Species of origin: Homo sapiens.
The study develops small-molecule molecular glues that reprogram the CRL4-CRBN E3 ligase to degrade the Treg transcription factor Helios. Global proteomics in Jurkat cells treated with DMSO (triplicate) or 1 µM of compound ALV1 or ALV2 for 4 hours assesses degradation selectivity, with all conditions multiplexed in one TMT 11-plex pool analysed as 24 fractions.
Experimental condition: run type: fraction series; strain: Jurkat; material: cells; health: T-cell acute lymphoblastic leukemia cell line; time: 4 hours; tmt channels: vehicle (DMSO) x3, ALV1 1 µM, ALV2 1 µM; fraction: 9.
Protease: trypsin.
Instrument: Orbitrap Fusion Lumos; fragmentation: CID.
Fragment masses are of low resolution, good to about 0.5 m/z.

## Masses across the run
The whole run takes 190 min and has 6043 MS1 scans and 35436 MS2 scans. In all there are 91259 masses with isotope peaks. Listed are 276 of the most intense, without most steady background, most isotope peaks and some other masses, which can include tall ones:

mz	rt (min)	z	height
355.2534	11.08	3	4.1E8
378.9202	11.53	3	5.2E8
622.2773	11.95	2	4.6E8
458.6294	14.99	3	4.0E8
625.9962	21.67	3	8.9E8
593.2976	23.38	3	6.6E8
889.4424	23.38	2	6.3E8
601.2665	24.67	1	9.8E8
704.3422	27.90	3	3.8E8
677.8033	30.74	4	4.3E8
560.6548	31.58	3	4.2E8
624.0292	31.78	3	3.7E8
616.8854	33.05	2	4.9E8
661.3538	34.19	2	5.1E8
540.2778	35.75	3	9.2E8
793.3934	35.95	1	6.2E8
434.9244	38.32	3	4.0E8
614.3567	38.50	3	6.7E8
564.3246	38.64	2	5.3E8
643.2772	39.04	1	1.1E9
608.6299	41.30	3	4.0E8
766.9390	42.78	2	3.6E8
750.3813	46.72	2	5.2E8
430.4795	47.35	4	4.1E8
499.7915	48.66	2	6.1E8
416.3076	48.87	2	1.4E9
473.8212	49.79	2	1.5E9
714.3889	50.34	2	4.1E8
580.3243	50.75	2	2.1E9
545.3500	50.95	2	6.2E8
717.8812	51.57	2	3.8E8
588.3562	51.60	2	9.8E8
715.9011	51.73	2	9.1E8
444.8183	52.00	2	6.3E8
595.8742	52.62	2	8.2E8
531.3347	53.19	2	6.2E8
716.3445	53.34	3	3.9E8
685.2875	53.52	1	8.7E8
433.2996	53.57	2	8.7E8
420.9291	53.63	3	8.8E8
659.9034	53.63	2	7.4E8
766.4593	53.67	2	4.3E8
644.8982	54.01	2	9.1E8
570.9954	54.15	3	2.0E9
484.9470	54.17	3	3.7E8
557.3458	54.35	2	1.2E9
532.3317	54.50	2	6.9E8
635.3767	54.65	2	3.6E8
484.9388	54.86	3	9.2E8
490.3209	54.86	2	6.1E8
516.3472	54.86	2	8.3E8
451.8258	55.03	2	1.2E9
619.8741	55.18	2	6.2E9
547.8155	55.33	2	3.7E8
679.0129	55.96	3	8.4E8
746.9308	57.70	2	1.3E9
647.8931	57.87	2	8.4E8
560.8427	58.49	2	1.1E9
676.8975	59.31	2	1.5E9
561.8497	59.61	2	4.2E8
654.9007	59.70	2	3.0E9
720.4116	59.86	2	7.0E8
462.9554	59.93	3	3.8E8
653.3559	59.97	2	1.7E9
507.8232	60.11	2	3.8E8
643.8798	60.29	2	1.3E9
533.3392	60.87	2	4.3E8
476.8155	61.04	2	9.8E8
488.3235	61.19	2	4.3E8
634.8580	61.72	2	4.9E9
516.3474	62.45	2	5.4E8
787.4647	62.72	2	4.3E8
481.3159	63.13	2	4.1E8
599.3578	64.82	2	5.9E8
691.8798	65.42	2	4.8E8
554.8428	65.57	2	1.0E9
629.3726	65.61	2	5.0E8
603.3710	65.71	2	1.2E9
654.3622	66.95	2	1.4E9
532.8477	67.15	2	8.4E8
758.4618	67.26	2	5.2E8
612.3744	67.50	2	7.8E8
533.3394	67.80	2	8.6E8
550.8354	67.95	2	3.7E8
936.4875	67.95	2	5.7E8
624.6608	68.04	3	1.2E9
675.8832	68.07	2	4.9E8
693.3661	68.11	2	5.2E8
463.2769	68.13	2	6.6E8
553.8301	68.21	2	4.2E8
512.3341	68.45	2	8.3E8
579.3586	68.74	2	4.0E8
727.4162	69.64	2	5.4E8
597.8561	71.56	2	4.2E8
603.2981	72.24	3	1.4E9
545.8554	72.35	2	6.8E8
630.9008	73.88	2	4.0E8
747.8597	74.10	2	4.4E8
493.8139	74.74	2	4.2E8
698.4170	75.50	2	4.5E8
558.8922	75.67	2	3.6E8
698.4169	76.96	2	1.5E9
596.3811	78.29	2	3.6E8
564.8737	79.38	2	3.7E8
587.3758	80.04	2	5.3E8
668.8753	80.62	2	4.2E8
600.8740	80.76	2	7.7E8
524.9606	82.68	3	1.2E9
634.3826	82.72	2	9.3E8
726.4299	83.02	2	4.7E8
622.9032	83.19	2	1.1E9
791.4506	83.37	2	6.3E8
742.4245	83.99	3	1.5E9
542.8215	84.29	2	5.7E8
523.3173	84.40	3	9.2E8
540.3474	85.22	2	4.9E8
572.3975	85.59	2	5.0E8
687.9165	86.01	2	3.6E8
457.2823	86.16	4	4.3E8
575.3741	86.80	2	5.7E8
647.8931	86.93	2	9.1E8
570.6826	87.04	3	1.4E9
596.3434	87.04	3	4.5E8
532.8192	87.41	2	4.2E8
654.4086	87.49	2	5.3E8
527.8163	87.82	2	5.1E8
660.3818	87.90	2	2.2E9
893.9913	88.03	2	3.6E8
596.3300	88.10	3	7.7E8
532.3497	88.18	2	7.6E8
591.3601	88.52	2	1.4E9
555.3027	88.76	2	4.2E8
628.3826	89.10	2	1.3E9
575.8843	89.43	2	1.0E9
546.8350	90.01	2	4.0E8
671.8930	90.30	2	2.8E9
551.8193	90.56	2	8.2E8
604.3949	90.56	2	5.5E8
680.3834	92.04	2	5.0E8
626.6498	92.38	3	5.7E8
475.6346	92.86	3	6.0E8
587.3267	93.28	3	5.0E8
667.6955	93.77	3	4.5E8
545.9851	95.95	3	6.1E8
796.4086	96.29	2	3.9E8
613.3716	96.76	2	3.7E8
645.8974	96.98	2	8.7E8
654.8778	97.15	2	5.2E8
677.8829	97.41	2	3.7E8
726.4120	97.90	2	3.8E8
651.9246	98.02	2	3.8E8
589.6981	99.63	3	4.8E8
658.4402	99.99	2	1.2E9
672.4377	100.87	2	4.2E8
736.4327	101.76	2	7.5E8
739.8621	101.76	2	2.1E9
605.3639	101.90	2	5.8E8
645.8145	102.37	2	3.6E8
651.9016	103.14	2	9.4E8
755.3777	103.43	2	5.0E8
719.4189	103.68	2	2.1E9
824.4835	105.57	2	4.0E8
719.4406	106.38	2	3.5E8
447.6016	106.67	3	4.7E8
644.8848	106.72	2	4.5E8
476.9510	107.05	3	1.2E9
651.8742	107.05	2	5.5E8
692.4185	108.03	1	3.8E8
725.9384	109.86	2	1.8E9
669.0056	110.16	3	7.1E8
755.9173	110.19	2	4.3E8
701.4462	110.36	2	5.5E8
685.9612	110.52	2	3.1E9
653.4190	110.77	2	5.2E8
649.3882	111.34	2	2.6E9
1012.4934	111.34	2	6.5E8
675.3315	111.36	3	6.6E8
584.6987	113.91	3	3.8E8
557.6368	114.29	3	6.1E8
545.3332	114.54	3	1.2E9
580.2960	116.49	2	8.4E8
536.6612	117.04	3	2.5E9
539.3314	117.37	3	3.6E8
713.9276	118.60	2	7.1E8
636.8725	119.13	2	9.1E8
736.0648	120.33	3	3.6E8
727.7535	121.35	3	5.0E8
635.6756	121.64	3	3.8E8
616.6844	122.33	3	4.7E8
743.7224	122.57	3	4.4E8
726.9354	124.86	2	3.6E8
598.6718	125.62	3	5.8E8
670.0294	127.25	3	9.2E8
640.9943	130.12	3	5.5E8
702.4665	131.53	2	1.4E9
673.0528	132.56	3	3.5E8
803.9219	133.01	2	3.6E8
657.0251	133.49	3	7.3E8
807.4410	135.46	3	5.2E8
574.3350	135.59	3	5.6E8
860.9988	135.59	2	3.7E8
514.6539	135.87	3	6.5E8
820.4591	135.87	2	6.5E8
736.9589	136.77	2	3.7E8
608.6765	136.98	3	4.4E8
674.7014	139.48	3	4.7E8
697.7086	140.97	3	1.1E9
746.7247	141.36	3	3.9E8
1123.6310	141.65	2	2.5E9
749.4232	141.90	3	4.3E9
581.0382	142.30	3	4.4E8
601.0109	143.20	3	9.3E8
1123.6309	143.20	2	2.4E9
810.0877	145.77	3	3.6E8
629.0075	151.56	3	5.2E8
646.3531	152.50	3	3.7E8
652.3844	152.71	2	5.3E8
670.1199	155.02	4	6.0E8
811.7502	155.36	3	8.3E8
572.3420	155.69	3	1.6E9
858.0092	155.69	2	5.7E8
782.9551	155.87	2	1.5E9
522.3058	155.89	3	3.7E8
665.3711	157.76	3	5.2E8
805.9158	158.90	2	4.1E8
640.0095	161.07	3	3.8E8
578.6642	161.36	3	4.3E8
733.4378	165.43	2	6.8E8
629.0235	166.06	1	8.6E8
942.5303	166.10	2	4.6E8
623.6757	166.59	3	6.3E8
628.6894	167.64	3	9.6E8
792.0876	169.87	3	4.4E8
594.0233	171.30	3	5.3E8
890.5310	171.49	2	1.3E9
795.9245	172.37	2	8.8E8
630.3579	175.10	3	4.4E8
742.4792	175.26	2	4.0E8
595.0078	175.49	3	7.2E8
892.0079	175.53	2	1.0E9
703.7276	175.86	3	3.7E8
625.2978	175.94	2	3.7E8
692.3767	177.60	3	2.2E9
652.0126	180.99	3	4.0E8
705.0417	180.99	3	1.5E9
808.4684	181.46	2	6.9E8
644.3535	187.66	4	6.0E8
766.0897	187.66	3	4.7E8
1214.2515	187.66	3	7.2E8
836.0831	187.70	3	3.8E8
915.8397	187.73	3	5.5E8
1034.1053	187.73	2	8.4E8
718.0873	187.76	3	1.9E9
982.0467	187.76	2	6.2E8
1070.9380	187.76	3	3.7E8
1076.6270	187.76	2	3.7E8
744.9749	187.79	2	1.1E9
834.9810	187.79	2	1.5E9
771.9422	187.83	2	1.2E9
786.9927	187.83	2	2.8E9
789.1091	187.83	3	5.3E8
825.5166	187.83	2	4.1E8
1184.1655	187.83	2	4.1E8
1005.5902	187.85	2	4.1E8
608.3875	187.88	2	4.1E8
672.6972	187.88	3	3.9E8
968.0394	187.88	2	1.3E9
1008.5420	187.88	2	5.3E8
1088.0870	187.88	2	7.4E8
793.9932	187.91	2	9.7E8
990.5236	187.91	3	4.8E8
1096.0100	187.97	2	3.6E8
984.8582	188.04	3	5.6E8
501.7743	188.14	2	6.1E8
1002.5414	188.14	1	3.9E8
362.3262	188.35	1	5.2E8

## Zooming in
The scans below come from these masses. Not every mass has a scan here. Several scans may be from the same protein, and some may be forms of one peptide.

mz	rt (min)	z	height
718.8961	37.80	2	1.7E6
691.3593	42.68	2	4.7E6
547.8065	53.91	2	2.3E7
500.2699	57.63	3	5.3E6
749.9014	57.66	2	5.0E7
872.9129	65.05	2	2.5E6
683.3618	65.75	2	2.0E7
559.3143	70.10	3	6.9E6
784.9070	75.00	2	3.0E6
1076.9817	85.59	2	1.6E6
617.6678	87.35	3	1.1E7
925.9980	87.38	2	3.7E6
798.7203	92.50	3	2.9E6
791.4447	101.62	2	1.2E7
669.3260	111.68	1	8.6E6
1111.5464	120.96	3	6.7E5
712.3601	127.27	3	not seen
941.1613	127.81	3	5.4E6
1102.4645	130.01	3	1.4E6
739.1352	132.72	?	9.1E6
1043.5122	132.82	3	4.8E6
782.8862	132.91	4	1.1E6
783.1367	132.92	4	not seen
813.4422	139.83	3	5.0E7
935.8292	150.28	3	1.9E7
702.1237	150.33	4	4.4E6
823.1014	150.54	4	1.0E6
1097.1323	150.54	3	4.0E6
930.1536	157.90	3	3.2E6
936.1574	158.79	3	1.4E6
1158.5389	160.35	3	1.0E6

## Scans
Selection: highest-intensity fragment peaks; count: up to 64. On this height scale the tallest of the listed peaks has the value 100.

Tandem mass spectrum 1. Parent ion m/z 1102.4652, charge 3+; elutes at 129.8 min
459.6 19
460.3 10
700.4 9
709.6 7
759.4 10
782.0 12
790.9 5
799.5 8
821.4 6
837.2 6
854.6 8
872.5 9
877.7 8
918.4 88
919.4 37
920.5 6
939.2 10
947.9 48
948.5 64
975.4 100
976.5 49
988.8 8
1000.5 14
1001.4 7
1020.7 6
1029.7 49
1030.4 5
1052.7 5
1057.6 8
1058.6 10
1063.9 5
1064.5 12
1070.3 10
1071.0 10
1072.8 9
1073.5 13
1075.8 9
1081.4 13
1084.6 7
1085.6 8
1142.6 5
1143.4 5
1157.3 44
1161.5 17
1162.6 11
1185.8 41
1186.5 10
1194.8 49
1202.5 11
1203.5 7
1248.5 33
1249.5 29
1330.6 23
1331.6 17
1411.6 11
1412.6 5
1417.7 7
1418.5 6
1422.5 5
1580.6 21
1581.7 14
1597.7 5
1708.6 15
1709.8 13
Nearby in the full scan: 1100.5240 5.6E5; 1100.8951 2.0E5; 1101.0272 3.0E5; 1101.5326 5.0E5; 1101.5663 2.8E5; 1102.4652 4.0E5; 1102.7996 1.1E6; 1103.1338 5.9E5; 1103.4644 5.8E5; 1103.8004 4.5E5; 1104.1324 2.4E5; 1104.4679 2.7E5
Fragment matches: y6 at 821.4, y7 +P at 918.4, y7 2+ at 459.6, y8 +G at 975.4, y9 +W at 1161.5, y10 +S at 1248.5, y11 +Y at 1411.6, y12 +W at 1597.7, y12 2+ at 799.5, y15 2+ +SYQ at 988.8, y16 2+ +Q at 1052.7, b5 at 837.2, b6 +Y at 1000.5, b8 +TT at 1202.5, b9 +Q at 1330.6, b10 +S at 1417.7, b11 +Y at 1580.6, b12 +Q at 1708.6, b13 2+ +W at 947.9, b14 2+ +Y at 1029.7, b15 2+ +S at 1072.8, b17 2+ +WG at 1194.8, y13-H2O 2+ at 854.6, b13-H2O 2+ at 939.2, b15-H2O 2+ at 1063.9, b16-H2O 2+ at 1157.3, b17-H2O 2+ at 1185.8, y7 iso1 at 919.4, y8 iso1 at 976.5, b6 iso1 at 1001.4, y9 iso1 at 1162.6, b8 iso1 at 1203.5, y10 iso1 at 1249.5, b9 iso1 at 1331.6, y11 iso1 at 1412.6, b10 iso1 at 1418.5, b11 iso1 at 1581.7, b12 iso1 at 1709.8
Best candidate: (tmt)-AC(cam)ESC(cam)YTTQSYQWYSWGPPNM(ox)QC(cam)R [0.99]
From: Metastasis-associated protein MTA1 (MTA1, Q13330)

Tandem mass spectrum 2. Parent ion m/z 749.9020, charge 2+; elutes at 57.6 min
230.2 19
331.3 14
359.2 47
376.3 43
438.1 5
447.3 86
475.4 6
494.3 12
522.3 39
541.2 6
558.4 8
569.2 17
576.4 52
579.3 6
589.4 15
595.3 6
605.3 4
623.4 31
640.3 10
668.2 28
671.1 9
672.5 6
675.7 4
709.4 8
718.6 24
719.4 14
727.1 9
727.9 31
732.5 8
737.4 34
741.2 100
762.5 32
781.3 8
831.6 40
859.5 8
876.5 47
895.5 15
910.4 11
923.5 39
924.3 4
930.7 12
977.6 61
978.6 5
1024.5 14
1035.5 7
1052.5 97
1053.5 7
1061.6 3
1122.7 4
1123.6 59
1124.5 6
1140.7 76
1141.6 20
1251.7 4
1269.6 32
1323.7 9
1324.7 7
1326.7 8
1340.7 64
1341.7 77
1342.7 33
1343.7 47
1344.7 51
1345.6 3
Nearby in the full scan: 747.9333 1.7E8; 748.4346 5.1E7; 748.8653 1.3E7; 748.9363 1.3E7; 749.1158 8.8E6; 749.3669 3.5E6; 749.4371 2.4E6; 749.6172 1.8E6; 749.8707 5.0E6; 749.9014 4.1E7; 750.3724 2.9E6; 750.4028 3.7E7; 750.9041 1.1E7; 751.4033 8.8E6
Fragment matches: y1 +K(tmt) at 376.3, y2 +A at 447.3, y3 +E at 576.4, y4 +W at 762.5, y5 +N at 876.5, y6 +T at 977.6, y7 +Y at 1140.7, b1 +(tmt)-E at 359.2, b2 +Y at 522.3, b3 +T at 623.4, b4 +N at 737.4, b5 +W at 923.5, b6 +E at 1052.5, b7 +A at 1123.6, y3-H2O at 558.4, y5-NH3 at 859.5, y7-H2O at 1122.7, b3-H2O at 605.3, b6-NH3 at 1035.5, a1 at 331.3, a2 at 494.3, a3 at 595.3, a4 at 709.4, a5 at 895.5, a6 at 1024.5, precursor-H2O 2+ at 741.2, y6 iso1 at 978.6, b6 iso1 at 1053.5, b7 iso1 at 1124.5, y7 iso1 at 1141.6
Best candidate: (tmt)-EYTNWEAK(tmt) [0.99]
From: Transcription termination factor 2 (TTF2, Q9UNY4)

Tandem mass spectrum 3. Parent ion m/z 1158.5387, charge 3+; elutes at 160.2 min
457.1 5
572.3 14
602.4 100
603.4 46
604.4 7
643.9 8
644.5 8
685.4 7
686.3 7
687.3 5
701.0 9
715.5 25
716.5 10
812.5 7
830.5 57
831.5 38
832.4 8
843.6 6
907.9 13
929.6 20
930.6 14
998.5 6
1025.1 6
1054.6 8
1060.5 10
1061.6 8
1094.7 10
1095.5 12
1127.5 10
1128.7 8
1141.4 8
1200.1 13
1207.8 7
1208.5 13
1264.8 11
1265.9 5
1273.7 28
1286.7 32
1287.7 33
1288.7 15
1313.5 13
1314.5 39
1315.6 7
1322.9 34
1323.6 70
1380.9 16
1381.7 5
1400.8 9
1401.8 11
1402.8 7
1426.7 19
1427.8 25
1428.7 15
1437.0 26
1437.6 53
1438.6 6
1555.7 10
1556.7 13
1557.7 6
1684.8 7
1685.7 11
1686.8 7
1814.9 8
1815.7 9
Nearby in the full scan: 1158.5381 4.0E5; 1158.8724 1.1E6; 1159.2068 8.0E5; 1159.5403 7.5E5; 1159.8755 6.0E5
Fragment matches: y3 +PEK(tmt) at 602.4, y4 +L at 715.5, y5 +D at 830.5, y6 +V at 929.6, y7 +M at 1060.5, y9 +PE at 1286.7, y9 2+ at 643.9, y10 +N at 1400.8, y10 2+ at 701.0, b9 at 998.5, b10 +E at 1127.5, b13 +GEI at 1426.7, b14 +E at 1555.7, b15 +E at 1684.8, b16 2+ +E at 907.9, b19 2+ +MEN at 1094.7, b21 2+ +PE at 1207.8, b23 2+ +MV at 1322.9, b25-H2O 2+ at 1427.8, b12 or b23-H2O 2+ at 1313.5, b25 2+ or y23-H2O 2+ at 1437.0, y3 iso1 at 603.4, y4 iso1 at 716.5, y5 iso1 at 831.5, y6 iso1 at 930.6, y7 iso1 at 1061.6, b10 iso1 at 1128.7
Best candidate: (tmt)-AGPGADNGEEGEIEEEMENPEMVDLPEK(tmt) [0.99]
From: Metastasis-associated protein MTA1 (MTA1, Q13330)

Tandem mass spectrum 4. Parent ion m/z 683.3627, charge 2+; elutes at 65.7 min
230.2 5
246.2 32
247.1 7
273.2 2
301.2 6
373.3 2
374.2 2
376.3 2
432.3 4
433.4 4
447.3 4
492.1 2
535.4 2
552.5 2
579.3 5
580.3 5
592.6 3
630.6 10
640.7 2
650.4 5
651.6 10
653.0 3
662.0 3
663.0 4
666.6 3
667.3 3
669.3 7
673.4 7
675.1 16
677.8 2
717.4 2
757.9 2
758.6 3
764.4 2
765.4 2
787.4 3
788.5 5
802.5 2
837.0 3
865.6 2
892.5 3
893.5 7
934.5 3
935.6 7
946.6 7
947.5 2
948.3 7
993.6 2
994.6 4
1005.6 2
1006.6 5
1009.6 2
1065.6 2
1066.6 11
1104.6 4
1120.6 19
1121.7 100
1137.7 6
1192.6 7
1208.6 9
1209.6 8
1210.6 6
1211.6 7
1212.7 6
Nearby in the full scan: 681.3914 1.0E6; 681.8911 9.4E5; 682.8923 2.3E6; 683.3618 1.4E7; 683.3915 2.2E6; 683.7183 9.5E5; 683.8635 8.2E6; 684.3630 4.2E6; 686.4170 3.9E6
Fragment matches: y2 +AR at 246.2, y7 at 787.4, y8 +F at 934.5, y9 +M at 1065.6, b1 +(tmt)-A at 301.2, b2 +M at 432.3, b3 +F at 579.3, b4 +A at 650.4, b5 +N at 764.4, b6 +Q at 892.5, b7 +L at 1005.6, b8 +D at 1120.6, a1 at 273.2
Best candidate: (tmt)-AMFANQLDAR [0.99]
From: Fanconi anemia group I protein (FANCI, Q9NVI1)

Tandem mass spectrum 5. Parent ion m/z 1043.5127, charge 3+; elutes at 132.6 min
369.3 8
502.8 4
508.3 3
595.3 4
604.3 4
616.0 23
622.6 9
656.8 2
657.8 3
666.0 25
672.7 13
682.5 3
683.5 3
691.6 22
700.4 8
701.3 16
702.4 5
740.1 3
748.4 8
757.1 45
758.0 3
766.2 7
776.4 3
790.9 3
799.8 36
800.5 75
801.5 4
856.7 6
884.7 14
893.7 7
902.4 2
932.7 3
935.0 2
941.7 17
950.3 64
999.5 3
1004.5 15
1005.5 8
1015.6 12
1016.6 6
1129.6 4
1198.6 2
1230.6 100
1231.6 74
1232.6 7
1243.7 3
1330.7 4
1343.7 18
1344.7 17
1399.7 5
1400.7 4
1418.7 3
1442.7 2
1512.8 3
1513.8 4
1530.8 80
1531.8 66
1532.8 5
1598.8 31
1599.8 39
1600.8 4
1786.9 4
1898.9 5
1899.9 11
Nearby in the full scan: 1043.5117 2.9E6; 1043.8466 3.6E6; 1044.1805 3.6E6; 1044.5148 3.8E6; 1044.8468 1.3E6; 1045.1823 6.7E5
Fragment matches: y6 at 604.3, y8 +TA at 776.4, y10 +PM at 1004.5, y10 2+ at 502.8, y12 +PE at 1230.6, y12 2+ at 616.0, y13 +L at 1343.7, y13 2+ at 672.7, y16 +PSA at 1598.8, y16 2+ at 799.8, y17 2+ +I at 856.7, b4 at 701.3, b6 +SN at 902.4, b7 +I at 1015.6, b8 +N at 1129.6, b9 +N at 1243.7, b9 2+ at 622.6, b10 +S at 1330.7, b10 2+ at 666.0, b12 +SI at 1530.8, b15 2+ +PSA at 893.7, b16 +L at 1898.9, b16 2+ at 950.3, y16-H2O 2+ at 790.9, b11-H2O at 1399.7, b12-H2O at 1512.8, b12-NH3 at 1513.8, b15-H2O 2+ at 884.7, b4 iso1 at 702.4, y10 iso1 at 1005.5, b7 iso1 at 1016.6, y12 iso1 at 1231.6, y13 iso1 at 1344.7, b12 iso1 at 1531.8
Best candidate: (tmt)-DC(cam)PVSNINNSSIPSALPEPMTASEAAAR [0.90]
From: BMP-2-inducible protein kinase (BMP2K, Q9NSY1)

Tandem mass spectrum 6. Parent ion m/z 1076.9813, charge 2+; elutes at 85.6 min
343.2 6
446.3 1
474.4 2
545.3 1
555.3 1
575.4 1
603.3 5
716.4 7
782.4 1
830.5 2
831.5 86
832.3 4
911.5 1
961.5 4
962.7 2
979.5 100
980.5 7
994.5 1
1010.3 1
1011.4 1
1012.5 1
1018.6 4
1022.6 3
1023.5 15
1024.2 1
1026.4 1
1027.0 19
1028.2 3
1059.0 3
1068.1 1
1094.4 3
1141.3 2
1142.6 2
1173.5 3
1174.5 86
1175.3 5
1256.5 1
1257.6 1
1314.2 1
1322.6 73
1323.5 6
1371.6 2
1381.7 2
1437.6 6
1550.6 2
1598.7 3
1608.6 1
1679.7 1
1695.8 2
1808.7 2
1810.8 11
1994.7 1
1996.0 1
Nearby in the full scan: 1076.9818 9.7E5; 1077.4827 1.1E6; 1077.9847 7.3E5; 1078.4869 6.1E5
Fragment matches: y3 +APR at 343.2, y5 +SD at 545.3, y9 at 979.5, y10 +D at 1094.4, y12 +PM at 1322.6, y13 +D at 1437.6, y14 +L at 1550.6, b2 +(tmt)-DE at 474.4, b3 +E at 603.3, b4 +L at 716.4, b5 +D at 831.5, b8 +PMD at 1174.5, b13 at 1695.8, b14 +D at 1810.8, y9-H2O at 961.5, a2 at 446.3, b5 iso1 at 832.3, y9 iso1 at 980.5, b8 iso1 at 1175.3, y12 iso1 at 1323.5
Best candidate: (tmt)-DEELDPMDPSSYSDAPR [0.99]
From: Polyglutamine-binding protein 1 (PQBP1, O60828)

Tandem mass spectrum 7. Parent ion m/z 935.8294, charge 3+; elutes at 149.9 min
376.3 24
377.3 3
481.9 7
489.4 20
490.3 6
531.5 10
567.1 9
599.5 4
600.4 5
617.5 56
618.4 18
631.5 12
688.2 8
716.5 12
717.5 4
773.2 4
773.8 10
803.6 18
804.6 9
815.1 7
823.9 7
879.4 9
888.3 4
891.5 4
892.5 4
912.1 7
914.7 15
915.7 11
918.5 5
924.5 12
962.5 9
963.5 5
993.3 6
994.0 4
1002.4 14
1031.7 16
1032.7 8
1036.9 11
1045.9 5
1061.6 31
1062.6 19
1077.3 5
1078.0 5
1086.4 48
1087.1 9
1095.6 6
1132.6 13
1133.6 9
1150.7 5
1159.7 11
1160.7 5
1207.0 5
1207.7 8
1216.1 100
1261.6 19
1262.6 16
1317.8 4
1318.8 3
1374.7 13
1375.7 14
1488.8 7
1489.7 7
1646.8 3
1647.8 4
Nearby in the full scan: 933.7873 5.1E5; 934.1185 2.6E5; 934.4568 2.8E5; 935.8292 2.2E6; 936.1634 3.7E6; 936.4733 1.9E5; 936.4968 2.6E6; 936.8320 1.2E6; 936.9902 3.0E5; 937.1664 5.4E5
Fragment matches: y1 +K(tmt) at 376.3, y2 +L at 489.4, y3 +Q at 617.5, y4 +V at 716.5, y5 +S at 803.6, y7 +VE at 1031.7, y8 +Q at 1159.7, y10 +GT at 1317.8, y12 2+ +LN at 773.2, b2 +(tmt)-ME at 490.3, b6 at 891.5, b7 +A at 962.5, b8 +V at 1061.6, b8 2+ at 531.5, b9 +A at 1132.6, b10 +E at 1261.6, b11 +L at 1374.7, b11 2+ at 688.2, b12 +N at 1488.8, b13 2+ +G at 773.8, b14 +T at 1646.8, b14 2+ at 823.9, b17 2+ +QVE at 1002.4, y3-H2O at 599.5, y3-NH3 at 600.4, y6-H2O at 914.7, b14-H2O 2+ at 815.1, b19-H2O 2+ at 1086.4, y1 iso1 at 377.3, y3 iso1 at 618.4, y4 iso1 at 717.5, y5 iso1 at 804.6, y6-H2O iso1 at 915.7, b7 iso1 at 963.5, y7 iso1 at 1032.7, b8 iso1 at 1062.6, b9 iso1 at 1133.6, y8 iso1 at 1160.7, b10 iso1 at 1262.6, y10 iso1 at 1318.8, b11 iso1 at 1375.7, b12 iso1 at 1489.7
Best candidate: (tmt)-MESADQAVAELNGTQVESVQLK(tmt) [0.99]
From: Negative elongation factor E (NELFE, P18615)

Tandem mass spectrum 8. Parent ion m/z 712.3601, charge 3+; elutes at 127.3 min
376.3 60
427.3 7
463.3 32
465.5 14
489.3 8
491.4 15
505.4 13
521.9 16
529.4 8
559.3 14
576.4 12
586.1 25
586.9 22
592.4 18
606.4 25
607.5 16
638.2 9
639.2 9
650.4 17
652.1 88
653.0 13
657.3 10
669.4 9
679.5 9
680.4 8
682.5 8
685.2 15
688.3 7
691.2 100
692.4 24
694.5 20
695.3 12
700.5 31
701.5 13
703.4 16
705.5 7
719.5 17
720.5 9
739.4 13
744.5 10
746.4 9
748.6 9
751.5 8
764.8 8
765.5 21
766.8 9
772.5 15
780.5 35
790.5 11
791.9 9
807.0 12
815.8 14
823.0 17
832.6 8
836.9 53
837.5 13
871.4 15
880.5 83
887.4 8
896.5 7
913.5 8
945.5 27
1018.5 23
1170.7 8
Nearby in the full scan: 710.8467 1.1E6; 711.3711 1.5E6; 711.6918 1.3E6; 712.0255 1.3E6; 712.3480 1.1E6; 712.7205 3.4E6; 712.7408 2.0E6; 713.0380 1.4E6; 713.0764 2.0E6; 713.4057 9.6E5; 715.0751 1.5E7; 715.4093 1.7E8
Fragment matches: y14 2+ at 772.5, b3 +(tmt)-GSM at 505.4, b4 +S at 592.4, b16 2+ at 945.5, y6-NH3 at 669.4, b11-H2O 2+ at 652.1
Best candidate: (tmt)-GSMSDSANILDEVPFPAR [0.65]; or (tmt)-LC(cam)SLYENDC(cam)IFDK(tmt) [0.10]; or another sequence or form [0.25]
From: Membrane protein MLC1 (MLC1, Q15049), if the peptide is right

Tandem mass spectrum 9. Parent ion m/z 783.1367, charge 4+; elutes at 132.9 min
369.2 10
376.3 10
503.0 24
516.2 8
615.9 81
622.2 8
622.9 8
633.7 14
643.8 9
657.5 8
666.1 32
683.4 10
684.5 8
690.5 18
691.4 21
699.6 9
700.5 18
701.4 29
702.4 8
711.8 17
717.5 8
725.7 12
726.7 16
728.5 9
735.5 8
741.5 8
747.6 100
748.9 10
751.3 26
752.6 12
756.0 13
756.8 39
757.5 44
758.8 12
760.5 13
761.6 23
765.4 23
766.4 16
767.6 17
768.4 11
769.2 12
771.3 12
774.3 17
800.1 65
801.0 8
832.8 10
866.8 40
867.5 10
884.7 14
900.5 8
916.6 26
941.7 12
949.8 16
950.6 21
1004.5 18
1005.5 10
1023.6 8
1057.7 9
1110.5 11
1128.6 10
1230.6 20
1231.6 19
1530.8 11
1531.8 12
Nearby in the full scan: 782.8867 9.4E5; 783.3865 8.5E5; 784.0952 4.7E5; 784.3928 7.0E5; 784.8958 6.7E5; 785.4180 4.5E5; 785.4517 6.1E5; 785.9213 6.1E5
Fragment matches: y10 at 1004.5, y10 2+ at 503.0, y12 +PE at 1230.6, y12 2+ at 615.9, y15 2+ +SAL at 751.3, y16 2+ +P at 800.1, y21 2+ at 1057.7, b4 at 701.4, b10 2+ at 666.1, b12 +SI at 1530.8, y7-H2O at 657.5, b4-H2O at 683.4, b4 iso1 at 702.4, y10 iso1 at 1005.5, y12 iso1 at 1231.6, b12 iso1 at 1531.8
Best candidate: (tmt)-DC(cam)PVSNINNSSIPSALPEPMTASEAAAR isolated at M+1 [0.60]; or another sequence or form [0.40]
From: BMP-2-inducible protein kinase (BMP2K, Q9NSY1), if the peptide is right

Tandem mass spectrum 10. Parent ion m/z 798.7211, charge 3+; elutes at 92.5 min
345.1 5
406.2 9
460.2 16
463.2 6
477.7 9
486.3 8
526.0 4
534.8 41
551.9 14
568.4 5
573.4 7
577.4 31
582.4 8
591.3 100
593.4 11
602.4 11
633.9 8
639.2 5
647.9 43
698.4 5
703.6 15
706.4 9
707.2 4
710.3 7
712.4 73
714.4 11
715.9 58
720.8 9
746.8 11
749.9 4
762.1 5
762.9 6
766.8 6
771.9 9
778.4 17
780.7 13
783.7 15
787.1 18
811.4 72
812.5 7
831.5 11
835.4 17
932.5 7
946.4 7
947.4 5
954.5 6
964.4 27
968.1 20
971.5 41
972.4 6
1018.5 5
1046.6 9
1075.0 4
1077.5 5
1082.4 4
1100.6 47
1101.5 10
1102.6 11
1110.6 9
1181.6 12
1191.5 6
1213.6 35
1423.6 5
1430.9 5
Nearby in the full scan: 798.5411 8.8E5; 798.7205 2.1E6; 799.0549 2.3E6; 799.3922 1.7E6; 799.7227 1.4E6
Fragment matches: no assignments
Best candidate: no confident match

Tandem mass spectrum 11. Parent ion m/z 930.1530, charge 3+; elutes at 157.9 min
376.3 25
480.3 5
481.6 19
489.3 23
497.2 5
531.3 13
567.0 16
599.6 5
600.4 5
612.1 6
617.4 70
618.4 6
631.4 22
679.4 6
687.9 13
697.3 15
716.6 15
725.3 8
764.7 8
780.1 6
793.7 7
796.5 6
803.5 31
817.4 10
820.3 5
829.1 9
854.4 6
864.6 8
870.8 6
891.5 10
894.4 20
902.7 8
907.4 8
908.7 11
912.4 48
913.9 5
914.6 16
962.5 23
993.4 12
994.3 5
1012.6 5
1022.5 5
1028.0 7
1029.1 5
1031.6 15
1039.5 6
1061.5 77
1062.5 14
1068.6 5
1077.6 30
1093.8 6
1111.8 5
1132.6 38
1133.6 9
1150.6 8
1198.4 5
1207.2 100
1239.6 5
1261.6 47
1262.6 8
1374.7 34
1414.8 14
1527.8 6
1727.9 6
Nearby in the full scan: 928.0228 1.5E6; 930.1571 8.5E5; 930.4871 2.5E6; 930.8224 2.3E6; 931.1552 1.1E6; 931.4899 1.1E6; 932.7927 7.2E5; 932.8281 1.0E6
Against scan 7, the neutral mass is about 17.03 Da lighter. Recurring here: scan 7's b11, b11 2+, y1, y2, y3, y4, y5 and y7. Moved by the same mass, divided by the ion's charge: that scan's b17 2+ to 993.4, y12 2+ to 764.7.
Fragment matches: y1 +K(tmt) at 376.3, y2 +L at 489.3, y3 +Q at 617.4, y4 +V at 716.6, y5 +S at 803.5, y7 +VE at 1031.6, y11 at 1414.8, y12 +L at 1527.8, y12 2+ at 764.7, y13 2+ +E at 829.1, y14 +A at 1727.9, y14 2+ at 864.6, y15 2+ +V at 913.9, b6 at 891.5, b7 +A at 962.5, b8 +V at 1061.5, b8 2+ at 531.3, b9 +A at 1132.6, b9 2+ at 567.0, b10 +E at 1261.6, b11 +L at 1374.7, b11 2+ at 687.9, b17 2+ at 993.4, b21 2+ at 1207.2, b18-H2O 2+ at 1028.0, b19-H2O 2+ at 1077.6, y3 iso1 at 618.4, b8 iso1 at 1062.5, b9 iso1 at 1133.6, b10 iso1 at 1262.6
Best candidate: (tmt)-MESADQAVAELN(-nh3)GTQVESVQLK(tmt) [0.60]; or (tmt)-MESADQAVAELNGTQ(-nh3)VESVQLK(tmt) [0.10]; or another sequence or form [0.30]
From: Negative elongation factor E (NELFE, P18615), if the peptide is right

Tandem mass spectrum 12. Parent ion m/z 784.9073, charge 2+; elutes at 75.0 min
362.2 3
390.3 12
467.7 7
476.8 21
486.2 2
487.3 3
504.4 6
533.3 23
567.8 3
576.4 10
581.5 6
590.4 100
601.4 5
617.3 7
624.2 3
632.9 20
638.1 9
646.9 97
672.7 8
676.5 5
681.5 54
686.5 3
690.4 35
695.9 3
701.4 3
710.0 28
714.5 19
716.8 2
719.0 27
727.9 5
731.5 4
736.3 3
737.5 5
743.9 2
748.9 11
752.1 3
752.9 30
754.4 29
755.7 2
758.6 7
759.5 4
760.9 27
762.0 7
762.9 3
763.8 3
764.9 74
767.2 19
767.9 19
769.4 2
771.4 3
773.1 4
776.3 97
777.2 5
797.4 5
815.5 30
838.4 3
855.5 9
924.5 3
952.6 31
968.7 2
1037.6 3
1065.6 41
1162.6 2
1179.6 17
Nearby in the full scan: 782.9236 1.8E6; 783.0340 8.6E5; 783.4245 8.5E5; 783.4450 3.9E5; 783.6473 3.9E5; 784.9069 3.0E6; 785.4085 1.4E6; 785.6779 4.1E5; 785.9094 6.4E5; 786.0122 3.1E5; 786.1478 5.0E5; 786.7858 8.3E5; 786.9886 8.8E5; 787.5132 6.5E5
Fragment matches: y5 at 504.4, y6 +L at 617.3, y7 +H at 754.4, y8 +T at 855.5, y9 +L at 968.7, b3 +(tmt)-C(cam)PN at 601.4, b4 +L at 714.5, b5 +T at 815.5, b6 +H at 952.6, b6 2+ at 476.8, b7 +L at 1065.6, b9 2+ +NL at 646.9, b10 2+ +S at 690.4, b11 2+ +G at 719.0, y5-H2O at 486.2, y7-NH3 at 737.5, y8-NH3 at 838.4, b5-H2O at 797.4, a1 at 362.2, a4 at 686.5, a6 at 924.5, a7 at 1037.6, y4 or b1 at 390.3, y11 2+ or b8 2+ at 590.4, y11 or b8 at 1179.6, precursor-H2O 2+ at 776.3
Best candidate: (tmt)-C(cam)PNLTHLNLSGN [0.99]
From: Acidic leucine-rich nuclear phosphoprotein 32 family member A (ANP32A, P39687)

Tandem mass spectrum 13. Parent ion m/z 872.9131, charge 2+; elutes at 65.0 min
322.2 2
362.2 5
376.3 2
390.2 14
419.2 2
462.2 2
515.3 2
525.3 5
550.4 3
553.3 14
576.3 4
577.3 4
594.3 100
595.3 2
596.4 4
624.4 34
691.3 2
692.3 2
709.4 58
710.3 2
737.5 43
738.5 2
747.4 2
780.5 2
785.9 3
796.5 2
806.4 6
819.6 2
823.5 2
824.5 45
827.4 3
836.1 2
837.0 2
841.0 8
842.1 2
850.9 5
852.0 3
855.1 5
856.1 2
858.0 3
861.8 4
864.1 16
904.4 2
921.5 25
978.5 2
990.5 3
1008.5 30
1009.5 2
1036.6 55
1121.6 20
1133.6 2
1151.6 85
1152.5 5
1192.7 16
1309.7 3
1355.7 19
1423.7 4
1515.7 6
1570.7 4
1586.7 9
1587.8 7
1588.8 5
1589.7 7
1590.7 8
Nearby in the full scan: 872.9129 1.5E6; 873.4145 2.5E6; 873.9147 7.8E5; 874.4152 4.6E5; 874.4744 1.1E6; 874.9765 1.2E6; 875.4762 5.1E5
Fragment matches: y2 +FR at 322.2, y5 +GTN at 594.3, y6 +D at 709.4, y9 +SPD at 1008.5, y10 +L at 1121.6, y11 +A at 1192.7, y12 +Y at 1355.7, b1 +(tmt)-C(cam) at 390.2, b2 +Y at 553.3, b3 +A at 624.4, b4 +L at 737.5, b7 +SPD at 1036.6, b8 +D at 1151.6, b10 +GT at 1309.7, b11 +N at 1423.7, b12 +F at 1570.7, y3-NH3 at 419.2, y5-H2O at 576.3, y6-H2O at 691.3, y8-NH3 at 904.4, y9-H2O at 990.5, b8-H2O at 1133.6, a1 at 362.2, a2 at 525.3, a3 at 596.4, a5 at 796.5, b5 or y7 at 824.5, y8 or b6 at 921.5, precursor-H2O 2+ at 864.1, y5 iso1 at 595.3, y6 iso1 at 710.3, b4 iso1 at 738.5, y9 iso1 at 1009.5, b8 iso1 at 1152.5
Best candidate: (tmt)-C(cam)YALSPDDGTNFR [0.99]
From: UDP-N-acetylglucosamine--peptide N-acetylglucosaminyltransferase 110 kDa subunit (OGT, O15294)

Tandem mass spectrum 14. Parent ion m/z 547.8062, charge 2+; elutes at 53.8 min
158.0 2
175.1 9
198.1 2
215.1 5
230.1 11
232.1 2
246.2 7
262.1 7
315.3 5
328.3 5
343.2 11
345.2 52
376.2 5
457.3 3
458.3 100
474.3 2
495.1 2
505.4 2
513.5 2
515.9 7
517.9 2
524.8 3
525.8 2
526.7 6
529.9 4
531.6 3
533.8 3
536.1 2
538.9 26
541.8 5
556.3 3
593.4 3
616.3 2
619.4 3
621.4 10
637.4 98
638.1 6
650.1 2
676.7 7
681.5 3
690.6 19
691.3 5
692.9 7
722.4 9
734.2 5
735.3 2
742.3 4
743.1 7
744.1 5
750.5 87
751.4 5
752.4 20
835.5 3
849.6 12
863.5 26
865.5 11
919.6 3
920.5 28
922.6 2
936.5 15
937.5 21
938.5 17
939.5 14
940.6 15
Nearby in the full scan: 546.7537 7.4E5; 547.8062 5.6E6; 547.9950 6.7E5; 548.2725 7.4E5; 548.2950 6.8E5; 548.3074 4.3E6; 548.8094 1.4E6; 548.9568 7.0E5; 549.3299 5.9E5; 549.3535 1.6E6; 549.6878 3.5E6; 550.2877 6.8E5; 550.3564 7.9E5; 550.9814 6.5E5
Fragment matches: y1 +R at 175.1, y2 +G at 232.1, y3 +L at 345.2, y4 +E at 474.3, y5 +Y at 637.4, y6 +D at 752.4, b1 +(tmt)-L at 343.2, b2 +D at 458.3, b3 +Y at 621.4, b4 +E at 750.5, b5 +L at 863.5, b6 +G at 920.5, y1-NH3 at 158.0, y2-NH3 at 215.1, y3-NH3 at 328.3, y4-NH3 at 457.3, y5-H2O at 619.4, a1 at 315.3, a3 at 593.4, a4 at 722.4, a5 at 835.5, precursor-H2O 2+ at 538.9, b4 iso1 at 751.4
Best candidate: (tmt)-LDYELGR [0.99]
From: Fanconi anemia group I protein (FANCI, Q9NVI1)

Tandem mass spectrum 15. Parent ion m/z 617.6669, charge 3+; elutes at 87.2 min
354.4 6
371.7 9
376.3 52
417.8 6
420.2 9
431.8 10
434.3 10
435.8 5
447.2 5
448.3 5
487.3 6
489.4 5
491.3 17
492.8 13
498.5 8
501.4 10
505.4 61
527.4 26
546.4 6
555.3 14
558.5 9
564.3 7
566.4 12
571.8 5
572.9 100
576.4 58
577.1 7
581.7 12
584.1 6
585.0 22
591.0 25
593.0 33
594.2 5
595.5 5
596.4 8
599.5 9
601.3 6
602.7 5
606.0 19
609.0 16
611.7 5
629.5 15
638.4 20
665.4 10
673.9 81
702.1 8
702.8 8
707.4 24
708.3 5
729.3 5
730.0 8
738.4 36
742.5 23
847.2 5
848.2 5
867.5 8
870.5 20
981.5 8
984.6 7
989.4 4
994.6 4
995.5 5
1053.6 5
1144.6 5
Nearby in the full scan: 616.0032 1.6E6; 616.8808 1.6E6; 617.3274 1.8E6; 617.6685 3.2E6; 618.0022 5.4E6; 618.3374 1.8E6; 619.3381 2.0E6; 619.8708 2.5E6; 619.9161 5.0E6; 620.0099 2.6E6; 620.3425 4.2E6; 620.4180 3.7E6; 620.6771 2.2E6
Fragment matches: y1 +K(tmt) at 376.3, y2 +E at 505.4, y3 +A at 576.4, y4 +M at 707.4, y4 2+ at 354.4, y5 +C(cam) at 867.5, y5 2+ at 434.3, y6 +N at 981.5, y6 2+ at 491.3, y7 2+ +Q at 555.3, b5 at 742.5, b5 2+ at 371.7, b6 +Q at 870.5, b6 2+ at 435.8, b7 +N at 984.6, b7 2+ at 492.8, b8 +C(cam) at 1144.6, b8 2+ at 572.9, b9 2+ +M at 638.4, b10 2+ +A at 673.9, b11 2+ +E at 738.4, b4 or b9-H2O 2+ at 629.5, y4 iso1 at 708.3
Best candidate: (tmt)-ALTNIQNC(cam)MAEK(tmt) [0.99]
From: Uncharacterized protein C8orf76 (C8orf76, Q96K31) (or a close relative)

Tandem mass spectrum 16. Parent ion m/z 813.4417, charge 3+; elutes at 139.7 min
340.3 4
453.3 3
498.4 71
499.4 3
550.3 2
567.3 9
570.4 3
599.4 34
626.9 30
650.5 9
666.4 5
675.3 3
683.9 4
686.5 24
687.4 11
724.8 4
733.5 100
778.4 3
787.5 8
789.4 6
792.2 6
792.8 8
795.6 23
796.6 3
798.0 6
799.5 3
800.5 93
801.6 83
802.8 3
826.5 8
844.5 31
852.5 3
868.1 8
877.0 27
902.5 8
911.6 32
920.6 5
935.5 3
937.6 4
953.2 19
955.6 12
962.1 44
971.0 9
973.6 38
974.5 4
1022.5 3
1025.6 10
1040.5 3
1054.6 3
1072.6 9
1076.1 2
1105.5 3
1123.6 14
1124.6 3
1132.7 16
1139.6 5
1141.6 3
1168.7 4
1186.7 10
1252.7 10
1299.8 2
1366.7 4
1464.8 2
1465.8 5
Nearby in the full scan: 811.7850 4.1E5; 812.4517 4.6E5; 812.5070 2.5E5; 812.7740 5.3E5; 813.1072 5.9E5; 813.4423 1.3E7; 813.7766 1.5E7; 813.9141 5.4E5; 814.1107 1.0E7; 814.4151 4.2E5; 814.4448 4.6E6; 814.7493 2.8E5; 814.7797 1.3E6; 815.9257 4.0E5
Fragment matches: y4 at 498.4, y5 +T at 599.4, y6 +S at 686.5, y7 +T at 787.5, y8 +G at 844.5, y9 +E at 973.6, y10 +V at 1072.6, y11 +N at 1186.7, y12 +L at 1299.8, y12 2+ at 650.5, b5 at 800.5, b8 +PGA at 1025.6, b9 +N at 1139.6, b10 +L at 1252.7, b10 2+ at 626.9, b11 +N at 1366.7, b11 2+ at 683.9, b12 +V at 1465.8, b12 2+ at 733.5, b13 2+ +E at 798.0, b16 2+ +GTS at 920.6, b17 2+ +T at 971.0, b19 2+ +PL at 1076.1, b20 2+ +L at 1132.7, y9-H2O at 955.6, y10-H2O at 1054.6, y11-H2O at 1168.7, b7-NH3 at 937.6, b16-H2O 2+ at 911.6, b17-H2O 2+ at 962.1, b20-H2O 2+ at 1123.6, y4 iso1 at 499.4, y9 iso1 at 974.5
Best candidate: (tmt)-QEAEIPGANLNVEGTSTPLLR [0.99]
From: Transcription termination factor 2 (TTF2, Q9UNY4)

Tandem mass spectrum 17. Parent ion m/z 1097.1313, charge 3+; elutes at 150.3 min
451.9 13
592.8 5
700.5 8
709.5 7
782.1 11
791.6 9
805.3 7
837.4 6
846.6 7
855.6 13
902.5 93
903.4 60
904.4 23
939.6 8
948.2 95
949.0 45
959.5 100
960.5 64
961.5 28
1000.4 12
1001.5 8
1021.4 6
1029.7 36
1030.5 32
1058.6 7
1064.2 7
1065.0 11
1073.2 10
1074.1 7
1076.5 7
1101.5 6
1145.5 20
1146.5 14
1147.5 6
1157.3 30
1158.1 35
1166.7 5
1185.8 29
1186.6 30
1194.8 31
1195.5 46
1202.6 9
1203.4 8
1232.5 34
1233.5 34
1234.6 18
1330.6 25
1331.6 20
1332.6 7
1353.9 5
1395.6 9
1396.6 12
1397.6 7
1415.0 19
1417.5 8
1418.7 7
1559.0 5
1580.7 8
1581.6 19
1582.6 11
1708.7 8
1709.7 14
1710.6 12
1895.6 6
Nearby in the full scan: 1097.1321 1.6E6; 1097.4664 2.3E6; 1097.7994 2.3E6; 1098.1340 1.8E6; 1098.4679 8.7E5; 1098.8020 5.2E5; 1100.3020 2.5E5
Against scan 1, the neutral mass is about 16.00 Da lighter. The peaks in common include scan 1's b9, b10, b11, b12, b13 2+, b14 2+, b15 2+ and b17 2+. Shifted by that mass, divided by the ion's charge: that scan's y6 to 805.3, y7 to 902.5, y7 2+ to 451.9, y8 to 959.5, y9 to 1145.5.
Fragment matches: y6 at 805.3, y7 +P at 902.5, y7 2+ at 451.9, y8 +G at 959.5, y9 +W at 1145.5, y10 +S at 1232.5, y11 +Y at 1395.6, y12 +W at 1581.6, y12 2+ at 791.6, y13 +Q at 1709.7, y13 2+ at 855.6, y22 2+ at 1415.0, b5 at 837.4, b6 +Y at 1000.4, b7 +T at 1101.5, b8 +T at 1202.6, b9 +Q at 1330.6, b10 +S at 1417.5, b10 2+ at 709.5, b11 +Y at 1580.7, b12 +Q at 1708.7, b13 2+ +W at 948.2, b14 2+ +Y at 1029.7, b15 2+ +S at 1073.2, b17 2+ +WG at 1194.8, b16-H2O 2+ at 1157.3, y7 iso1 at 903.4, y8 iso1 at 960.5, b6 iso1 at 1001.5, y9 iso1 at 1146.5, b8 iso1 at 1203.4, b9 iso1 at 1331.6, b10 iso1 at 1418.7, y12 iso1 at 1582.6, y13 iso1 at 1710.6
Best candidate: (tmt)-AC(cam)ESC(cam)YTTQSYQWYSWGPPNMQC(cam)R [0.99]
From: Metastasis-associated protein MTA1 (MTA1, Q13330)

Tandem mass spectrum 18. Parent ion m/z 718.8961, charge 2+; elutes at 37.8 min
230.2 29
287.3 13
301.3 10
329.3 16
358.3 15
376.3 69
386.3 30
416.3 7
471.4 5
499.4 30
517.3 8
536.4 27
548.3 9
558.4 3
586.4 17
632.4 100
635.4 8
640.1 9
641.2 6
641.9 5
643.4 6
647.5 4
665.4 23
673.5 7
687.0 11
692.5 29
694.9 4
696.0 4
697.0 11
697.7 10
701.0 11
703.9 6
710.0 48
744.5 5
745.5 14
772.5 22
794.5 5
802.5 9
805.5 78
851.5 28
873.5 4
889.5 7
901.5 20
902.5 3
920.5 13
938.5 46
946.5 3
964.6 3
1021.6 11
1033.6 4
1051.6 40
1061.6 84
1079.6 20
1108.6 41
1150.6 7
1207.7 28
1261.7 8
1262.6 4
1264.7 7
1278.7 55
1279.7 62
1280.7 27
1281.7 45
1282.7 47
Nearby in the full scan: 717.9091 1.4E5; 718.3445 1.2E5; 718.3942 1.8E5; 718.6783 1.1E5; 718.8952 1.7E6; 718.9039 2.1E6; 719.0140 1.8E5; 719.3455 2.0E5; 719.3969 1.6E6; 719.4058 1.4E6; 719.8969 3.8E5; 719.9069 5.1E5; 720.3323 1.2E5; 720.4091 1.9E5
Fragment matches: y1 +K(tmt) at 376.3, y2 +C(cam) at 536.4, y3 +E at 665.4, y4 +E at 794.5, y5 +G at 851.5, y6 +S at 938.5, y7 +L at 1051.6, y8 +V at 1150.6, b1 +(tmt)-G at 287.3, b2 +V at 386.3, b3 +L at 499.4, b4 +S at 586.4, b5 +G at 643.4, b6 +E at 772.5, b7 +E at 901.5, b8 +C(cam) at 1061.6, y3-H2O at 647.5, y6-H2O at 920.5, y7-H2O 2+ at 517.3, a3 at 471.4, a4 at 558.4, a6 at 744.5, a7 at 873.5, a2 or y1-H2O at 358.3, precursor-H2O 2+ at 710.0, b7 iso1 at 902.5
Best candidate: (tmt)-GVLSGEEC(cam)K(tmt) [0.99]
From: Fanconi anemia group I protein (FANCI, Q9NVI1)

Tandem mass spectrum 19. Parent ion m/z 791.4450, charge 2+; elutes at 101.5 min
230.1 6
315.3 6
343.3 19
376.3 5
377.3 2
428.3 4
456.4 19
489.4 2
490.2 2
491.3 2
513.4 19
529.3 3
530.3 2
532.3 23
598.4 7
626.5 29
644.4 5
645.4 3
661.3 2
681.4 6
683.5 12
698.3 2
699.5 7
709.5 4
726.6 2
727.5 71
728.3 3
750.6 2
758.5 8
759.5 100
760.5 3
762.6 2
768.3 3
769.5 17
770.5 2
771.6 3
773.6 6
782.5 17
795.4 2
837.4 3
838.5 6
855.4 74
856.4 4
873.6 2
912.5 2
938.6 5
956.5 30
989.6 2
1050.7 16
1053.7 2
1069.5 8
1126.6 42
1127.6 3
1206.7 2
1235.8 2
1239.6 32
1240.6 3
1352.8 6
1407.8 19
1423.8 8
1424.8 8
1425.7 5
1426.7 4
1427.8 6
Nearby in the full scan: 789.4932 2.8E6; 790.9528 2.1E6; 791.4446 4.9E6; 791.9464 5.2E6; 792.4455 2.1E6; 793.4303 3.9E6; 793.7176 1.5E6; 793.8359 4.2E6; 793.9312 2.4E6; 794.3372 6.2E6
Fragment matches: y6 at 532.3, y7 +E at 661.3, y8 +P at 758.5, y9 +P at 855.4, y10 +T at 956.5, y11 +L at 1069.5, y12 +G at 1126.6, y13 +L at 1239.6, b1 +(tmt)-L at 343.3, b2 +L at 456.4, b3 +G at 513.4, b4 +L at 626.5, b5 +T at 727.5, b8 +PPE at 1050.7, b11 +GGA at 1235.8, b13 +GD at 1407.8, y9-H2O at 837.4, y9-NH3 at 838.5, y10-H2O at 938.6, b5-H2O at 709.5, a1 at 315.3, a4 at 598.4, a5 at 699.5, precursor-H2O 2+ at 782.5, b5 iso1 at 728.3, y9 iso1 at 856.4, y12 iso1 at 1127.6, y13 iso1 at 1240.6
Best candidate: (tmt)-LLGLTPPEGGAGDR [0.99]
From: Nucleolar protein 12 (NOL12, Q9UGY1)

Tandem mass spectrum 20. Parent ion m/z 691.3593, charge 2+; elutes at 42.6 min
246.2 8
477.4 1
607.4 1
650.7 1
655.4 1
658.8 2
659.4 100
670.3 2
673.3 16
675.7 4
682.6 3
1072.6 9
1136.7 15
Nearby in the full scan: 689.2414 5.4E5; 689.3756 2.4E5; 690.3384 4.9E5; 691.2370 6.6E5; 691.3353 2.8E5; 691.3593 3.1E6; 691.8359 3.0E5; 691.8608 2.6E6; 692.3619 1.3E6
Fragment matches: y2 +AR at 246.2, b8 at 1136.7, precursor-H2O 2+ at 682.6
Best candidate: (tmt)-AM(ox)FANQLDAR [0.60]; or another sequence or form [0.40]
From: Fanconi anemia group I protein (FANCI, Q9NVI1), if the peptide is right

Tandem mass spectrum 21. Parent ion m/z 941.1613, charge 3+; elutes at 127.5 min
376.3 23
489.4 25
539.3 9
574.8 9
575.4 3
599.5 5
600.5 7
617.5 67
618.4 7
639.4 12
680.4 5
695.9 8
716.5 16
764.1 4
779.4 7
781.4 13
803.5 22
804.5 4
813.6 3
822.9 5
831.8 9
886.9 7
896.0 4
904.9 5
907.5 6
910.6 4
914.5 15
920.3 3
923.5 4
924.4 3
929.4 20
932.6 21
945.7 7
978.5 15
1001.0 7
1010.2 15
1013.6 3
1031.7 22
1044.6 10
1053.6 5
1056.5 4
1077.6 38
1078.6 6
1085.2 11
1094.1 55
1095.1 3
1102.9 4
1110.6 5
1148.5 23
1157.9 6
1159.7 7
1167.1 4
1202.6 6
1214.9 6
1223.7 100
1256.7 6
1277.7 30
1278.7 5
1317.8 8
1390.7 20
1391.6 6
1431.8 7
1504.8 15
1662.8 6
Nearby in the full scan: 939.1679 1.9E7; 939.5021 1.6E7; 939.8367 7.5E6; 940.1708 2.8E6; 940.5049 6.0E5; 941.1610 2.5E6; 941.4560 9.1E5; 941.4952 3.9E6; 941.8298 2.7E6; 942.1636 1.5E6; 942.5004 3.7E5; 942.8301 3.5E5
Relative to scan 7, the neutral mass is about 16.00 Da heavier. Recurring here: that scan's y1, y2, y3, y4, y5, y7, y8 and y10. Moved by the same mass, divided by the ion's charge: that scan's b6 to 907.5, b7 to 978.5, b8 to 1077.6, b8 2+ to 539.3, b9 to 1148.5.
Fragment matches: y1 +K(tmt) at 376.3, y2 +L at 489.4, y3 +Q at 617.5, y4 +V at 716.5, y5 +S at 803.5, y6 +E at 932.6, y7 +V at 1031.7, y8 +Q at 1159.7, y10 +GT at 1317.8, y11 +N at 1431.8, b5 at 779.4, b6 +Q at 907.5, b7 +A at 978.5, b8 +V at 1077.6, b8 2+ at 539.3, b9 +A at 1148.5, b9 2+ at 574.8, b10 +E at 1277.7, b10 2+ at 639.4, b11 +L at 1390.7, b11 2+ at 695.9, b12 +N at 1504.8, b13 2+ +G at 781.4, b14 +T at 1662.8, b14 2+ at 831.8, b15 2+ +Q at 896.0, b16 2+ +V at 945.7, b17 2+ +E at 1010.2, b18 2+ +S at 1053.6, b20 2+ +VQ at 1167.1, y3-H2O at 599.5, y3-NH3 at 600.5, y12-H2O 2+ at 764.1, b3-H2O at 575.4, b14-H2O 2+ at 822.9, b17-H2O 2+ at 1001.0, b18-H2O 2+ at 1044.6, b19-H2O 2+ at 1094.1, y6-H2O or y15-NH3 2+ at 914.5, y3 iso1 at 618.4, y5 iso1 at 804.5, b8 iso1 at 1078.6, b10 iso1 at 1278.7, b11 iso1 at 1391.6
Best candidate: (tmt)-M(ox)ESADQAVAELNGTQVESVQLK(tmt) [0.99]
From: Negative elongation factor E (NELFE, P18615)

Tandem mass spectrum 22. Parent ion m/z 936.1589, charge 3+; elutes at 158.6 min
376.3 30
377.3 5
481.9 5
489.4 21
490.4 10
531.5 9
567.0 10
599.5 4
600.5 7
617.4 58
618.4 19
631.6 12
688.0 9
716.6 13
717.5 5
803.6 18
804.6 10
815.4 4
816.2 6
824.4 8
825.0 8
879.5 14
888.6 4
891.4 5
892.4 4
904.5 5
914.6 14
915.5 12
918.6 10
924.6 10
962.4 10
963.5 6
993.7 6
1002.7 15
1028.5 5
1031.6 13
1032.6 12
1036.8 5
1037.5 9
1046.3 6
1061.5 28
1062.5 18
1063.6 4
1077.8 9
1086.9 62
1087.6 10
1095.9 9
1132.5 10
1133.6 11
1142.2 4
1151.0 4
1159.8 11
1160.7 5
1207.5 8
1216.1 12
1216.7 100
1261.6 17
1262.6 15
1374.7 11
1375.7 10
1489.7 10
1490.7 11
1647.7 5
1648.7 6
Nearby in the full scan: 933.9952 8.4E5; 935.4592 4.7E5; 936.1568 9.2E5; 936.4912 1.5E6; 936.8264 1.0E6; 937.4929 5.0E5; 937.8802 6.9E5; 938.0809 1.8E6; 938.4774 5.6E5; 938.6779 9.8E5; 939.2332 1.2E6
Relative to scan 7, the neutral mass is about 0.99 Da heavier. Recurring here: that scan's b14 2+, b17 2+, y1, y2, y3, y4, y5 and y7.
Fragment matches: y1 +K(tmt) at 376.3, y2 +L at 489.4, y3 +Q at 617.4, y4 +V at 716.6, y5 +S at 803.6, y7 +VE at 1031.6, b6 at 891.4, b7 +A at 962.4, b8 +V at 1061.5, b8 2+ at 531.5, b9 +A at 1132.5, b9 2+ at 567.0, b10 +E at 1261.6, b11 +L at 1374.7, b11 2+ at 688.0, b12 +N(deam) at 1489.7, b14 +GT at 1647.7, b14 2+ at 824.4, b15 2+ +Q at 888.6, b17 2+ +VE at 1002.7, b18 2+ +S at 1046.3, b19 2+ +V at 1095.9, b21 2+ +QL at 1216.1, y3-H2O at 599.5, y3-NH3 at 600.5, b14-H2O 2+ at 815.4, b15-H2O 2+ at 879.5, b17-H2O 2+ at 993.7, b19-H2O 2+ at 1086.9, y8 or b20 2+ at 1159.8, y1 iso1 at 377.3, y3 iso1 at 618.4, y4 iso1 at 717.5, y5 iso1 at 804.6, b7 iso1 at 963.5, b8 iso1 at 1062.5, b10 iso1 at 1262.6, b11 iso1 at 1375.7, b12 iso1 at 1490.7, b14 iso1 at 1648.7
Best candidate: (tmt)-MESADQAVAELN(deam)GTQVESVQLK(tmt) [0.90]
From: Negative elongation factor E (NELFE, P18615)

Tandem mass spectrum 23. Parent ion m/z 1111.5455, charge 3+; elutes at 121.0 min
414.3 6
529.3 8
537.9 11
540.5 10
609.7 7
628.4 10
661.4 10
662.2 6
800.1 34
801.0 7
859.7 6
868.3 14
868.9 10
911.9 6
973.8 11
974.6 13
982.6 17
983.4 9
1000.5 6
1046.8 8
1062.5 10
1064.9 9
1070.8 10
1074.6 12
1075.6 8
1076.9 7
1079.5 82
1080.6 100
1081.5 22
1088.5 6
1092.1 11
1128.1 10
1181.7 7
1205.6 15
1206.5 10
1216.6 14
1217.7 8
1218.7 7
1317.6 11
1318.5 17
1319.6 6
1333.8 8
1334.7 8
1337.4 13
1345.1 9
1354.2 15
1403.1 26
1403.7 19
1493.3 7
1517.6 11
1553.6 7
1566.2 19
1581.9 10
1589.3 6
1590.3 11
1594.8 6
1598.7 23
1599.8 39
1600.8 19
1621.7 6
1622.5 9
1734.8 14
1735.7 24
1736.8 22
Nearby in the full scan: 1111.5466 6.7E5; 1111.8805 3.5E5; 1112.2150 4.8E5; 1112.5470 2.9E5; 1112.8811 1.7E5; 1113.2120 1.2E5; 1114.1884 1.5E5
Fragment matches: y4 at 529.3, y5 +V at 628.4, y8 +PQE at 982.6, y9 +P at 1079.5, y9 2+ at 540.5, y10 +H at 1216.6, y11 +T at 1317.6, y14 +PAL at 1598.7, y14 2+ at 800.1, y17 2+ +C(cam)QL at 1000.5, y18 2+ +Q at 1064.9, b4 at 661.4, b8 at 1074.6, b8 2+ at 537.9, b9 +M at 1205.6, b10 +Q at 1333.8, b12 +C(cam)Q at 1621.7, b13 +L at 1734.8, b23 2+ at 1403.1, y9-NH3 at 1062.5, b13 2+ or y7-NH3 at 868.3, b7 or y25 3+ at 973.8, b8 iso1 at 1075.6, b9 iso1 at 1206.5, y10 iso1 at 1217.7, b10 iso1 at 1334.7
Best candidate: (tmt)-ALSC(cam)PSQTMQC(cam)QLPALTHPPQEVPC(cam)PR [0.99]
From: SUMO-interacting motif-containing protein 1 (SIMC1, Q8NDZ2)

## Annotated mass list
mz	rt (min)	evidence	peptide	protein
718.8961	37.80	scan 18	(tmt)-GVLSGEEC(cam)K(tmt)	FANCI
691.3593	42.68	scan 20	(tmt)-AM(ox)FANQLDAR (uncertain)	FANCI, if the peptide is right
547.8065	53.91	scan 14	(tmt)-LDYELGR	FANCI
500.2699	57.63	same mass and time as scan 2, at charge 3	(tmt)-EYTNWEAK(tmt)	TTF2
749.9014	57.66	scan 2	(tmt)-EYTNWEAK(tmt)	TTF2
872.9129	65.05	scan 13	(tmt)-C(cam)YALSPDDGTNFR	OGT
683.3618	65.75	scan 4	(tmt)-AMFANQLDAR	FANCI
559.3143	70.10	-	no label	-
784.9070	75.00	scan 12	(tmt)-C(cam)PNLTHLNLSGN	ANP32A
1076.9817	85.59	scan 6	(tmt)-DEELDPMDPSSYSDAPR	PQBP1
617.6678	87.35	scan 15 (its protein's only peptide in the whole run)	(tmt)-ALTNIQNC(cam)MAEK(tmt)	C8orf76 (or a close relative) (rests on one peptide)
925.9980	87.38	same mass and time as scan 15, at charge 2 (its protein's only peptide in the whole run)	(tmt)-ALTNIQNC(cam)MAEK(tmt)	C8orf76 (or a close relative) (rests on one peptide)
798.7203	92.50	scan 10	no label	-
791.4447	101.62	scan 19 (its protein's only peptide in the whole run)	(tmt)-LLGLTPPEGGAGDR	NOL12 (rests on one peptide)
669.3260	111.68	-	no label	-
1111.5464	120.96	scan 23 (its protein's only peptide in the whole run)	(tmt)-ALSC(cam)PSQTMQC(cam)QLPALTHPPQEVPC(cam)PR	SIMC1 (rests on one peptide)
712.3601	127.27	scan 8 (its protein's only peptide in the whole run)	(tmt)-GSMSDSANILDEVPFPAR (uncertain)	MLC1, if the peptide is right (rests on one peptide)
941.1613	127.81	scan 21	(tmt)-M(ox)ESADQAVAELNGTQVESVQLK(tmt)	NELFE
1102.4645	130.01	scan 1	(tmt)-AC(cam)ESC(cam)YTTQSYQWYSWGPPNM(ox)QC(cam)R	MTA1
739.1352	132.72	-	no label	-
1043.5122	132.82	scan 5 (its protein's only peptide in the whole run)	(tmt)-DC(cam)PVSNINNSSIPSALPEPMTASEAAAR	BMP2K (rests on one peptide)
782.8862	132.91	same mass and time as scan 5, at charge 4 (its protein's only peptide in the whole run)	(tmt)-DC(cam)PVSNINNSSIPSALPEPMTASEAAAR	BMP2K (rests on one peptide)
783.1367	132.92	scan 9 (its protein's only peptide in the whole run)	(tmt)-DC(cam)PVSNINNSSIPSALPEPMTASEAAAR isolated at M+1 (uncertain)	BMP2K, if the peptide is right (rests on one peptide)
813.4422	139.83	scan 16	(tmt)-QEAEIPGANLNVEGTSTPLLR	TTF2
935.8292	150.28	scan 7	(tmt)-MESADQAVAELNGTQVESVQLK(tmt)	NELFE
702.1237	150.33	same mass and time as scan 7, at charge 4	(tmt)-MESADQAVAELNGTQVESVQLK(tmt)	NELFE
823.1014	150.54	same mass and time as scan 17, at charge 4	(tmt)-AC(cam)ESC(cam)YTTQSYQWYSWGPPNMQC(cam)R	MTA1
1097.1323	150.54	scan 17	(tmt)-AC(cam)ESC(cam)YTTQSYQWYSWGPPNMQC(cam)R	MTA1
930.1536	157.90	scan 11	(tmt)-MESADQAVAELN(-nh3)GTQVESVQLK(tmt) (uncertain)	NELFE, if the peptide is right
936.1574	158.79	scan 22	(tmt)-MESADQAVAELN(deam)GTQVESVQLK(tmt)	NELFE
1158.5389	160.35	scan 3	(tmt)-AGPGADNGEEGEIEEEMENPEMVDLPEK(tmt)	MTA1

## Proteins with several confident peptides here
- Scans 1, 3 and 17: 2 peptides of Metastasis-associated protein MTA1 (MTA1, Q13330). These scans cover residues 71-98 and 392-415 of its 715 residues.
- Scans 2 and 16: 2 peptides of Transcription termination factor 2 (TTF2, Q9UNY4). These scans cover residues 284-291 and 708-728 of its 1162 residues.
- Scans 4, 14 and 18: 3 peptides of Fanconi anemia group I protein (FANCI, Q9NVI1). These scans cover residues 149-157, 281-287 and 524-533 of its 1328 residues. Scan 20 may belong here too.